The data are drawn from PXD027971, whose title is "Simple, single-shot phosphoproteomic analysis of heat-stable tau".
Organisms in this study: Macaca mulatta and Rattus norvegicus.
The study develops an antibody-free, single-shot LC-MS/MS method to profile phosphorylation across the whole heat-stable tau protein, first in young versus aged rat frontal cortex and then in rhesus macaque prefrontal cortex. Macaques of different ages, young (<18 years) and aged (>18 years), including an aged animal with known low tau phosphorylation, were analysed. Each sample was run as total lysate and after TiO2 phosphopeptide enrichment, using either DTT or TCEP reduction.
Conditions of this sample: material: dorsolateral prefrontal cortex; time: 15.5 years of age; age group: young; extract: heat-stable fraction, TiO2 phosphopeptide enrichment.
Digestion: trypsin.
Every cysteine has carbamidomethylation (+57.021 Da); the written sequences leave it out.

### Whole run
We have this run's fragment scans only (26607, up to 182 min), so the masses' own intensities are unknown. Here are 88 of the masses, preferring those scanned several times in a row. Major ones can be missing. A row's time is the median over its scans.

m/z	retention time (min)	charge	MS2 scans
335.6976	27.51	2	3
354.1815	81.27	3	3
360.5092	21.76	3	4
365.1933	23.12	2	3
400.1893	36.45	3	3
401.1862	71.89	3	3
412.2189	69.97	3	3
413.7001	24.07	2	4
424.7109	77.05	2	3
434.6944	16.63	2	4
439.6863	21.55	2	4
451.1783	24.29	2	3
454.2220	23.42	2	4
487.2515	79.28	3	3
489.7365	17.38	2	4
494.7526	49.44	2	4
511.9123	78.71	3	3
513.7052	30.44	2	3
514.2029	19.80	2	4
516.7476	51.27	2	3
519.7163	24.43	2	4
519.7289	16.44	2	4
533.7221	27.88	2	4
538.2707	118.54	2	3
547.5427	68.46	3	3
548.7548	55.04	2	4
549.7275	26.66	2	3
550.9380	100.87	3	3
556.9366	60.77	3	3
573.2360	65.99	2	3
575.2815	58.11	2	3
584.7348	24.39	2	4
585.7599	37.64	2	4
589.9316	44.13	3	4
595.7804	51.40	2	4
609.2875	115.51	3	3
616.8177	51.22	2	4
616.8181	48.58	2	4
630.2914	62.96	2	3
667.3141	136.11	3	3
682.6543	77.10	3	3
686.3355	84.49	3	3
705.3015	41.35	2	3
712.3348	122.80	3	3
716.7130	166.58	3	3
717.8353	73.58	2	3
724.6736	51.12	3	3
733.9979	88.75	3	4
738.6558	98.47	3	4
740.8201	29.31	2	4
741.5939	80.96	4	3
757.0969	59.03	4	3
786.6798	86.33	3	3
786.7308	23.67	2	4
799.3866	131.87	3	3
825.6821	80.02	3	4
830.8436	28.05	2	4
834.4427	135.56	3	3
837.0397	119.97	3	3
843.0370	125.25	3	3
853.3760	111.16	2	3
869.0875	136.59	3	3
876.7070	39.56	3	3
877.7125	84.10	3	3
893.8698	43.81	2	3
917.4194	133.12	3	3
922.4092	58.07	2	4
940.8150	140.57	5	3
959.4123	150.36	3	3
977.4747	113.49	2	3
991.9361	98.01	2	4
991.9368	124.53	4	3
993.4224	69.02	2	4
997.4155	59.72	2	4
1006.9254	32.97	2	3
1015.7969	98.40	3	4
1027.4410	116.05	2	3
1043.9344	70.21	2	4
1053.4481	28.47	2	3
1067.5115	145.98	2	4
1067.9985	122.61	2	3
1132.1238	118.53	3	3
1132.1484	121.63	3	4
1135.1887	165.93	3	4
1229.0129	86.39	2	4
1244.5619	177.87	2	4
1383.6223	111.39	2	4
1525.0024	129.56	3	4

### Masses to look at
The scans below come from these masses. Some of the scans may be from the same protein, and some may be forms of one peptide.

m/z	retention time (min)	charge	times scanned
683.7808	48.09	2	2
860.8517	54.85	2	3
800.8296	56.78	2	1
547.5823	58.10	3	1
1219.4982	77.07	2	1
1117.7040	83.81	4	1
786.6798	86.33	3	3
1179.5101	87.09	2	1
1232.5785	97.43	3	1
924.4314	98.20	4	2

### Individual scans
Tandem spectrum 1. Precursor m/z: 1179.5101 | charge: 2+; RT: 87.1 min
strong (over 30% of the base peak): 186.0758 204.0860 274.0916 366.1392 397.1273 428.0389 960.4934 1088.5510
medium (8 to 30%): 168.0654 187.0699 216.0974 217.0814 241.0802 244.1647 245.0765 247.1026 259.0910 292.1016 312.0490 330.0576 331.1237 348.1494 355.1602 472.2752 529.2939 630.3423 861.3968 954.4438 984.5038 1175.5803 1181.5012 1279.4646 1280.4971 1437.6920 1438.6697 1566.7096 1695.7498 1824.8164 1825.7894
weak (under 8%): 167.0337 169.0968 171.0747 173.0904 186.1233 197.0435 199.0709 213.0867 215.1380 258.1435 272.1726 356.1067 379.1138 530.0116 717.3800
Candidates:
  KVSDVTSSGVQSFDEEEGETNN - firm, 99%
From: Protein FAM131B (EGK_14276, G7MN60)
Assigned peaks: b10 (960.4934), b11 (1088.5510), y3 (348.1494), y3-NH3 (331.1237), y2 (247.1026), b6 (630.3423), b17 (1824.8164), b15 (1566.7096), b14 (1437.6920), b16 (1695.7498), b5 (529.2939), b12 (1175.5803), b7 (717.3800)

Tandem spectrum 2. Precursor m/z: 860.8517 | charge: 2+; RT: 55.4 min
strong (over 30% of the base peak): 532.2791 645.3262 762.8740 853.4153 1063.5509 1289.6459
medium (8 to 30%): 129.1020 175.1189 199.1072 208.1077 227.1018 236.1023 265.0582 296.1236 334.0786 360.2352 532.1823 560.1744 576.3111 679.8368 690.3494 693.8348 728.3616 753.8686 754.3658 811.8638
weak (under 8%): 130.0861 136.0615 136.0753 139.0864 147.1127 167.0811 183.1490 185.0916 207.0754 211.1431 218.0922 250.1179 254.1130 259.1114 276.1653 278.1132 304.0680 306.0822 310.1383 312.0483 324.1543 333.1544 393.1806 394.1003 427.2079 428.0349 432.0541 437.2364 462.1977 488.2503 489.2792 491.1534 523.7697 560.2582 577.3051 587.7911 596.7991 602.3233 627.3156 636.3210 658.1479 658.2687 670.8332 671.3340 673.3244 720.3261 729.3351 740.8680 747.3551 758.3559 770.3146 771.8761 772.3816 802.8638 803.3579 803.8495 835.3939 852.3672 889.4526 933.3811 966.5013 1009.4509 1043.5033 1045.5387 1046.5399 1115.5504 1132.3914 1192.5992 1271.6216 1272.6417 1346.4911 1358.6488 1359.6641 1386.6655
Candidates:
  S[Phospho]PS[Phospho]PEPIYNSEGKR - firm, 99%
From: Splicing factor 1 (SF1, H9EPF7)
Assigned peaks: y9 (1063.5509), y11 (1289.6459), y9++ (532.2791), y7 (853.4153), y11++ (645.3262), internal-PE (227.1018), prec-H3PO4++ (811.8638), b5-H3PO4 (560.1744), y1 (175.1189), b3-H3PO4 (334.0786), y12-H3PO4++ (679.8368), y6 (690.3494), b2 (265.0582), internal-PE-CO (199.1072), y3 (360.2352), y5 (576.3111), y13-H3PO4++ (728.3616), internal-PI-CO (183.1490), y8 (966.5013), y9-H2O isotope (1046.5399), b2-H3PO4 (167.0811), y10-H2O++ (587.7911), y10 (1192.5992), b3 (432.0541), y9-H2O (1045.5387), y11-H2O++ (636.3210), b7-H3PO4 (770.3146), internal-PI (211.1431), internal-PEPI (437.2364), internal-S[Phospho]PE (394.1003), b5 (658.1479), y10++ (596.7991), y4 (489.2792), internal-YN (278.1132), y7-H2O (835.3939), internal-PS[Phospho]PE (491.1534), internal-PEP (324.1543), y9-NH3++ (523.7697), Y immonium (136.0753), y7++ (427.2079), b8-H3PO4 (933.3811), internal-PIYN (488.2503), y11-H2O (1271.6216), internal-YN-CO (250.1179), y6-NH3 (673.3244)

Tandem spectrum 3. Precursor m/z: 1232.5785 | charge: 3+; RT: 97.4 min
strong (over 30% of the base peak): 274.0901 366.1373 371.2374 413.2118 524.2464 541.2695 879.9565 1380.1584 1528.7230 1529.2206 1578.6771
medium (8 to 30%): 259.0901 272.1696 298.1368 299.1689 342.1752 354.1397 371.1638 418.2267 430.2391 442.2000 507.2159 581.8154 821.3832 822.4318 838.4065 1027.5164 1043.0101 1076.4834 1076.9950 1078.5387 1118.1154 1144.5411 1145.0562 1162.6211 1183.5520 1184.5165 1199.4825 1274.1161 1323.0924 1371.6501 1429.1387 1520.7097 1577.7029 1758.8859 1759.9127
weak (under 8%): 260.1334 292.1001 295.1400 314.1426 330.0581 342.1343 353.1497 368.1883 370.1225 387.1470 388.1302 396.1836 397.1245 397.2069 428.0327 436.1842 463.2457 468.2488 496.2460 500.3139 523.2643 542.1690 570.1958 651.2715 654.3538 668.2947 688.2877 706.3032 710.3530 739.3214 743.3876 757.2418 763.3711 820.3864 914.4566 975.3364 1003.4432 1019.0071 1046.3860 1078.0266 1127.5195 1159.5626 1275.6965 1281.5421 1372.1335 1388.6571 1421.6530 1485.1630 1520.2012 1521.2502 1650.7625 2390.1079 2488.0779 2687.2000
Candidates:
  VAQNQPAEPDASAYTPES[Phospho]PQEELPSRPAPADVPR picked at isotope +1 - firm, 99%
From: Junctional cadherin 5 associated (EGK_19558, G7N1T2)
Assigned peaks: y29-H3PO4++ isotope (1529.2206), y3 (371.2374), y26-H3PO4++ (1380.1584), b5 (541.2695), y29-H3PO4++ (1528.7230), y16++ (879.9565), b5-NH3 (524.2464), b4 (413.2118), y19-H3PO4++ (1027.5164), y16 (1758.8859), internal-EE (259.0901), y29++ (1577.7029), b3 (299.1689), y26++ (1429.1387), y24-H3PO4++ (1274.1161), y2 (272.1696), internal-PAE (298.1368), internal-AQNQ (442.2000), internal-QNQ (371.1638), b29-H3PO4++ (1520.7097), y19++ (1076.4834), y11 (1162.6211), y24++ (1323.0924), y8 (822.4318), y11++ (581.8154), b8-NH3 (821.3832), b8 (838.4065), y20-H3PO4++ (1078.0266), y28-H2O++ (1520.2012), y21-H3PO4++ (1159.5626), y12 (1275.6965), y25-NH3++ (1372.1335), b8-H2O (820.3864), y27-NH3++ (1485.1630), b4-NH3 (396.1836), y17-H3PO4++ (914.4566), y6 (654.3538), internal-AQN (314.1426), b5-H2O (523.2643), y4-H2O (468.2488), internal-QEE (387.1470)

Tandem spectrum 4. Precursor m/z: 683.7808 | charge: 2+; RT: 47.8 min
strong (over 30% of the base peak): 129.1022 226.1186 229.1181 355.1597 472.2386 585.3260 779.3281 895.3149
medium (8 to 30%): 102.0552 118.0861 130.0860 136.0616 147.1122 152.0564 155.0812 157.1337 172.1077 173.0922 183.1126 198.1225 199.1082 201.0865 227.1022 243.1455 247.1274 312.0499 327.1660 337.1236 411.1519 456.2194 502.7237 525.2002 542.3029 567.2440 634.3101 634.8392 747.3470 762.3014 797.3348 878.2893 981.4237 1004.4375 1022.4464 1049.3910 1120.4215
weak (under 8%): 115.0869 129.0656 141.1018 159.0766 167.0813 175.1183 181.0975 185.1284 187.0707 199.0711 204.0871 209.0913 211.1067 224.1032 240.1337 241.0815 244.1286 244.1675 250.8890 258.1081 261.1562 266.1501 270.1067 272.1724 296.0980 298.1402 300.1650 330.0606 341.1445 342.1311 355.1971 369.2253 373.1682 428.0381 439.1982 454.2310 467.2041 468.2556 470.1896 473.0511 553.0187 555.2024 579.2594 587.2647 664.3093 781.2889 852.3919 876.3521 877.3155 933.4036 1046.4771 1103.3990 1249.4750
Candidates:
  NKGSS[Phospho]PEDPGAEV - fair, 70%
  NKGS[Phospho]SPEDPGAEV - speculative, 25%
From: U5 small nuclear ribonucleoprotein TSSC4 (TSSC4, F6Q7U7)
Assigned peaks (best match): y2-H2O (229.1181), y5 (472.2386), b8 (895.3149), b2-NH3 (226.1186), internal-PGAE (355.1597), E immonium (102.0552), y1 (118.0861), b5-H3PO4 (456.2194), b11 (1120.4215), b2 (243.1455), y2 (247.1274), b10 (1049.3910), b10++ (525.2002), b8-H3PO4 (797.3348), b11-H3PO4 (1022.4464), b8-NH3 (878.2893), y5-H2O (454.2310), internal-DPGA (341.1445), internal-GAE (258.1081), b11-NH3 (1103.3990), b8-H2O (877.3155), a3 (272.1724), b12 (1249.4750), internal-PED (342.1311), internal-DPG (270.1067), y6 (587.2647), b3 (300.1650)

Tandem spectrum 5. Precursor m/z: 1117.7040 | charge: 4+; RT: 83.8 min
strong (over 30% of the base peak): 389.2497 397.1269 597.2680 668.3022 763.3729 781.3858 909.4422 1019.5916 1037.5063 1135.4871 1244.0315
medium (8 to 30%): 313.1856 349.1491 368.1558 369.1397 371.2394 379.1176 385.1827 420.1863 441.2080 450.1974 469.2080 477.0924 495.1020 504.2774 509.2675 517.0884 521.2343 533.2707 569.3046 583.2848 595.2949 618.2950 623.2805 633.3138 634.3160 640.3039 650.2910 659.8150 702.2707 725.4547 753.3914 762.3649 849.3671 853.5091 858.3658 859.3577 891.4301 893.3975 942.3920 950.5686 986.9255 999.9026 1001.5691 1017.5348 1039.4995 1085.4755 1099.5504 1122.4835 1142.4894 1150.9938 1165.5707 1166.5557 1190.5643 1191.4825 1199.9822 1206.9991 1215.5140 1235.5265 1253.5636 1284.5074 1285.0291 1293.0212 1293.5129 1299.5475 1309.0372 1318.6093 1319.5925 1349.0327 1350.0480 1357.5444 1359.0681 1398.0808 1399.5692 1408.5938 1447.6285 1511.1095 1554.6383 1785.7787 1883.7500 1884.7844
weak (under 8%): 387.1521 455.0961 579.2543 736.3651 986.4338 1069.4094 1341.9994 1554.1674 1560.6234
Candidates: unassigned

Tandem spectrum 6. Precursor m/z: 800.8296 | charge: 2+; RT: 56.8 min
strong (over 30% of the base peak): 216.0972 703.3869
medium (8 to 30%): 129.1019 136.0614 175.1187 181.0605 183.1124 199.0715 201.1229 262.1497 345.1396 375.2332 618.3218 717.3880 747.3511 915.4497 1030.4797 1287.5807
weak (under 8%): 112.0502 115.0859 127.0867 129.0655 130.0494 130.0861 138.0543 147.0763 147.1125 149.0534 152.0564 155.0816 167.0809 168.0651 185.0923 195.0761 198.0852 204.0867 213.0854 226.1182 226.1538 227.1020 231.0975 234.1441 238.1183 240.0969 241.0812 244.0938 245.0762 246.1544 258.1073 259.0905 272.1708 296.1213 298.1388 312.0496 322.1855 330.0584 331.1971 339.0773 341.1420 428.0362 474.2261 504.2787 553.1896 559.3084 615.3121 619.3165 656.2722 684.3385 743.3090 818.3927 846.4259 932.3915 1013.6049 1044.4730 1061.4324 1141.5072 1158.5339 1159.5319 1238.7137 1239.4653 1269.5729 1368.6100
Candidates:
  SQEQDS[Phospho]EVNELSR - firm, 99%
From: E3 ligase CCCH-type zinc finger domain-containing protein (EGK_13101, G7NPH6)
Assigned peaks: b2 (216.0972), y9-H3PO4 (1030.4797), y5 (618.3218), y2 (262.1497), y1 (175.1187), y3 (375.2332), y8-H3PO4 (915.4497), y6 (717.3880), b3 (345.1396), b2-NH3 (199.0715), y11-H3PO4 (1287.5807), y4 (504.2787), y10-H3PO4 (1158.5339), y7 (846.4259), b2-H2O (198.0852)

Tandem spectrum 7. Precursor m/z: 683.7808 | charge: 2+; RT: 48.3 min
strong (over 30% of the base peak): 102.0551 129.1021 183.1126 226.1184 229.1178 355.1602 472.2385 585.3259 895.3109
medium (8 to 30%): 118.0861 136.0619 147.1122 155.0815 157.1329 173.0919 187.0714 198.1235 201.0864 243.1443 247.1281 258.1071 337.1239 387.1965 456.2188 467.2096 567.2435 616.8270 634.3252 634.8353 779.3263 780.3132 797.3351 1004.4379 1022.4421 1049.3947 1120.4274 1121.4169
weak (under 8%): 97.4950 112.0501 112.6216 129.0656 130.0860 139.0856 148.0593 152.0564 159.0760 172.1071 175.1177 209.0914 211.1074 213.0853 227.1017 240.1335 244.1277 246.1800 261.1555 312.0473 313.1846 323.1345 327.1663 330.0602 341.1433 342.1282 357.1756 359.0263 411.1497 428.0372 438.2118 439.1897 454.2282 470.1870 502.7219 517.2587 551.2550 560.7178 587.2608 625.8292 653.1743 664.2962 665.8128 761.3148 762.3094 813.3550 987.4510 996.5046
Candidates:
  NKGSS[Phospho]PEDPGAEV - firm, 98%
From: U5 small nuclear ribonucleoprotein TSSC4 (TSSC4, F6Q7U7)
Assigned peaks: y2-H2O (229.1178), y5 (472.2385), internal-PGAE (355.1602), b8 (895.3109), b2-NH3 (226.1184), E immonium (102.0551), y1 (118.0861), b11 (1120.4274), y2 (247.1281), b5-H3PO4 (456.2188), internal-GAE (258.1071), b10 (1049.3947), b8-H3PO4 (797.3351), b11-H3PO4 (1022.4421), b2 (243.1443), b4 (387.1965), internal-PED (342.1282), b11++ (560.7178), y6 (587.2608), y5-H2O (454.2282), y8 (813.3550), y4-H2O (357.1756), internal-DPGA (341.1433)

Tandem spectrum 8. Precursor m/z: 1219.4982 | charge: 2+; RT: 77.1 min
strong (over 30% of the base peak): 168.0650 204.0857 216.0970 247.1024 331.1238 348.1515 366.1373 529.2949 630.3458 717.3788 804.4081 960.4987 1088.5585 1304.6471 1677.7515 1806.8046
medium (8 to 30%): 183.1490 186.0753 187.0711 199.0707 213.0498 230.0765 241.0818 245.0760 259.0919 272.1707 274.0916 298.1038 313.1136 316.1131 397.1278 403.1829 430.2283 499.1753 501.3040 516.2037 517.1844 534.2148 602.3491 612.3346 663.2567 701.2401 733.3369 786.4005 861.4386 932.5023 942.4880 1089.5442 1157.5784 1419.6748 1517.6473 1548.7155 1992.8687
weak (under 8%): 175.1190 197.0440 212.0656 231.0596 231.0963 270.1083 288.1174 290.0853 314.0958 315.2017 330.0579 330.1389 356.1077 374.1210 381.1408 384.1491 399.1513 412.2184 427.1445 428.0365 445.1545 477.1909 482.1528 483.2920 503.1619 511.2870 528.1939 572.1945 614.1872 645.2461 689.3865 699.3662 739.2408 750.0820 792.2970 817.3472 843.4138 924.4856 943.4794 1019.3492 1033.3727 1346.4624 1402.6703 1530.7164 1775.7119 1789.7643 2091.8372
Against scan 1, this peptide measures about 79.98 Da heavier. Shared peaks include scan 1's b5, b6, b7, b10, b11, y2 and y3. Moved by the same mass: that scan's b14 to 1517.6473, b16 to 1775.7119.
Candidates:
  KVSDVTSSGVQS[Phospho]FDEEEGETNN - firm, 99%
From: Protein FAM131B (EGK_14276, G7MN60)
Assigned peaks: b10 (960.4987), y3 (348.1515), internal-TN (216.0970), b5 (529.2949), y2 (247.1024), b11 (1088.5585), y3-NH3 (331.1238), b6 (630.3458), b17-H3PO4 (1806.8046), b8 (804.4081), b13-H3PO4 (1304.6471), b7 (717.3788), b16-H3PO4 (1677.7515), b15-H3PO4 (1548.7155), y2-NH3 (230.0765), b14-H3PO4 (1419.6748), b19-H3PO4 (1992.8687), b4 (430.2283), internal-EE-H2O (241.0818), internal-EE (259.0919), b12-H3PO4 (1157.5784), internal-EG (187.0711), b14 (1517.6473), internal-DE (245.0760), y6 (663.2567), a10 (932.5023), b6-H2O (612.3346), internal-EEG (316.1131), internal-SDVT (403.1829), y5-H2O (516.2037), a5 (501.3040), b9 (861.4386), internal-EEG-H2O (298.1038), a6 (602.3491), y5-NH3 (517.1844), b8-H2O (786.4005), b10-H2O (942.4880), y5 (534.2148), internal-DEE (374.1210), b9-H2O (843.4138), b16 (1775.7119), internal-DEE-H2O (356.1077), y6-H2O (645.2461), y3-H2O (330.1389), b5-H2O (511.2870), b3 (315.2017), y7 (792.2970), b10-NH3 (943.4794), internal-GET (288.1174), b7-H2O (699.3662), y4 (477.1909), y9-NH3 (1019.3492), internal-DEEE (503.1619), internal-GET-H2O (270.1083), a7 (689.3865), b4-H2O (412.2184), internal-ET (231.0963), internal-EEEG (445.1545)

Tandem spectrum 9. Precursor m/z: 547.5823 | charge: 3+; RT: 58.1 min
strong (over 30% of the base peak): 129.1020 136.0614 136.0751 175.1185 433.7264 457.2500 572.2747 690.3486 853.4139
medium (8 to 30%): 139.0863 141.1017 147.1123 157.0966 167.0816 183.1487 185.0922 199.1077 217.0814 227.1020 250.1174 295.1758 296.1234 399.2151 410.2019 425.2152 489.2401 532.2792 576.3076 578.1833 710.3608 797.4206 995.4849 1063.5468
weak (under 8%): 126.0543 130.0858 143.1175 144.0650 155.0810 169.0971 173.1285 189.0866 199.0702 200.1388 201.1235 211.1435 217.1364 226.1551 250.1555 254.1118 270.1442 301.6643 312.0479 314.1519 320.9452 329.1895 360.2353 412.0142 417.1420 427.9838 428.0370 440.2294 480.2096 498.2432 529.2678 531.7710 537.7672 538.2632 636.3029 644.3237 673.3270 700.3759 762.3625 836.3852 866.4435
Relative to scan 2, the neutral mass is about 79.96 Da lighter. Recurring here: scan 2's y1, y3, y5, y6, y7, y9 and y9++. Shifted by that mass: that scan's b2 to 185.0922, b5 to 578.1833.
Candidates:
  SPS[Phospho]PEPIYNSEGKR - tentative, 50%
  S[Phospho]PSPEPIYNSEGKR - tentative, 45%
From: Splicing factor 1 (SF1, H9EPF7)
Assigned peaks (best match): Y immonium (136.0751), y7 (853.4139), y6 (690.3486), y1 (175.1185), y9++ (532.2792), b2 (185.0922), b2-H2O (167.0816), y5 (576.3076), y9 (1063.5468), a2 (157.0966), b5 (578.1833), b3-H3PO4 (254.1118), b5-H3PO4 (480.2096), y3 (360.2353), y7-NH3 (836.3852), y6-NH3 (673.3270)

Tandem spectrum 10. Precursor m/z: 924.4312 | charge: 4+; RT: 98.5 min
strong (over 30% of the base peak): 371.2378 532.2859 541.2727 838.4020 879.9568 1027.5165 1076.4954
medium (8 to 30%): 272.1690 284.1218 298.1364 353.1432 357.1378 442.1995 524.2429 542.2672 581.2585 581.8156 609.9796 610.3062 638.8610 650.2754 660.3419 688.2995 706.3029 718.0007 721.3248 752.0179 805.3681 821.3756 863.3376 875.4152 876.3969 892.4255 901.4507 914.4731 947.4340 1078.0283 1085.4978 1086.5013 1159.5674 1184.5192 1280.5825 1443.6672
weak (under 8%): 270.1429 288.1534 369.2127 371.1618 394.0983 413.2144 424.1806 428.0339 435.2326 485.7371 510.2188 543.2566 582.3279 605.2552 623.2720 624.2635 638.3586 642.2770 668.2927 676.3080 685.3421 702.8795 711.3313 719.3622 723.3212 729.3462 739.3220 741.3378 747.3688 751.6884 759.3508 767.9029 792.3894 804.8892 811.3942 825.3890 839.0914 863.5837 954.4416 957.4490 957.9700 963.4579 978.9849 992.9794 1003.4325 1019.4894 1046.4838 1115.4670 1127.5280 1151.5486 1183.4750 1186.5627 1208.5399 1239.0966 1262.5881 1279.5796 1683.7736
Candidates:
  VAQNQPAEPDASAYTPES[Phospho]PQEELPSRPAPADVPR - good, 90%
From: Junctional cadherin 5 associated (EGK_19558, G7N1T2)
Assigned peaks: y19-H3PO4++ (1027.5165), y3 (371.2378), y19++ (1076.4954), b8 (838.4020), y16++ (879.9568), b5 (541.2727), y20-H3PO4++ (1078.0283), y19+++ (718.0007), internal-PAE (298.1364), y17-H3PO4++ (914.4731), y21-H3PO4++ (1159.5674), internal-PDA (284.1218), b8-NH3 (821.3756), internal-AQNQ (442.1995), y20+++ isotope (752.0179), b5-NH3 (524.2429), y11++ (581.8156), y2 (272.1690), y18-H3PO4++ (978.9849), b13 (1279.5796), internal-PES[Phospho] (394.0983), y12++ (638.3586), y13++ (702.8795), internal-PAEPD (510.2188), y20+++ (751.6884), b4 (413.2144), b12 (1208.5399), y17-H2O++ (954.4416), y17++ (963.4579), internal-PDASAY (605.2552)

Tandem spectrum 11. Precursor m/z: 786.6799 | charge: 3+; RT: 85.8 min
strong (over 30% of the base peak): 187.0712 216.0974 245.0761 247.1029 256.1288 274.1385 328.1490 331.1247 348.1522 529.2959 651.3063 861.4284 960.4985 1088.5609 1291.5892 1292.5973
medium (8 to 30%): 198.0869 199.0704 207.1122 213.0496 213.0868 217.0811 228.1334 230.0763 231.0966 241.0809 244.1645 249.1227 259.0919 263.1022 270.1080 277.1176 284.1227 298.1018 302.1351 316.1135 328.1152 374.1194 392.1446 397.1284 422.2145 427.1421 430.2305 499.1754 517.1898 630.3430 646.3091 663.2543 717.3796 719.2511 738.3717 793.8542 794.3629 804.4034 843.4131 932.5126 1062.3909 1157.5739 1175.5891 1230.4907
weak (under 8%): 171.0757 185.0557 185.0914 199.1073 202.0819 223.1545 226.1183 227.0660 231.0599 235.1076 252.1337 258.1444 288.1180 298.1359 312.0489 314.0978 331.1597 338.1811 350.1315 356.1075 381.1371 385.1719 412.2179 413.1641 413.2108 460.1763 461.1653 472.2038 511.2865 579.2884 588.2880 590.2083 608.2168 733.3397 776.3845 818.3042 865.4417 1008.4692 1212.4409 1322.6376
The same neutral mass as scan 1, in a different charge state. The peaks in common include that scan's b5, b6, b7, b10, b11, b12, y2 and y3.
Candidates:
  KVSDVTSSGVQSFDEEEGETNN - firm, 99%
From: Protein FAM131B (EGK_14276, G7MN60)
Assigned peaks: b9 (861.4284), b10 (960.4985), y3-NH3 (331.1247), y3 (348.1522), b11 (1088.5609), y2 (247.1029), b5 (529.2959), y2-NH3 (230.0763), b8 (804.4034), b12-H2O (1157.5739), b7 (717.3796), b6 (630.3430), internal-DEE (374.1194), internal-VSD-H2O (284.1227), b12 (1175.5891), internal-EEG-H2O (298.1018), internal-EEG (316.1135), b9-H2O++ (422.2145), b4 (430.2305), internal-FDE (392.1446), y6 (663.2543), b9-H2O (843.4131), internal-VSD (302.1351), y5-NH3 (517.1898), internal-GET-H2O (270.1080), b12-H2O++ (579.2884), b4-H2O (412.2179), y4-NH3 (460.1763), b13 (1322.6376), internal-GET (288.1180), internal-DEE-H2O (356.1075), b4-NH3 (413.2108), b12++ (588.2880), internal-SFD (350.1315), b5-H2O (511.2865), internal-SSGV (331.1597)

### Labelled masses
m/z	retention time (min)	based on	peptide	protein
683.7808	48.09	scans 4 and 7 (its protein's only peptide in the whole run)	NKGSS[Phospho]PEDPGAEV	TSSC4 (rests on one peptide)
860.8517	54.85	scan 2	S[Phospho]PS[Phospho]PEPIYNSEGKR	SF1
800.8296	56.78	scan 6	SQEQDS[Phospho]EVNELSR	E3 ligase CCCH-type zinc finger domain-containing protein (G7NPH6)
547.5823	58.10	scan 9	SPS[Phospho]PEPIYNSEGKR (site uncertain)	SF1
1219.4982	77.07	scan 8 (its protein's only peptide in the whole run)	KVSDVTSSGVQS[Phospho]FDEEEGETNN	Protein FAM131B (G7MN60) (rests on one peptide)
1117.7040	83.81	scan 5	unlabelled	-
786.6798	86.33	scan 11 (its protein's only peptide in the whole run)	KVSDVTSSGVQSFDEEEGETNN	Protein FAM131B (G7MN60) (rests on one peptide)
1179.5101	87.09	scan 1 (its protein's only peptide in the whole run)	KVSDVTSSGVQSFDEEEGETNN	Protein FAM131B (G7MN60) (rests on one peptide)
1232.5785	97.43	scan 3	VAQNQPAEPDASAYTPES[Phospho]PQEELPSRPAPADVPR picked at isotope +1	Junctional cadherin 5 associated (G7N1T2)
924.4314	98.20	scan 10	VAQNQPAEPDASAYTPES[Phospho]PQEELPSRPAPADVPR	Junctional cadherin 5 associated (G7N1T2)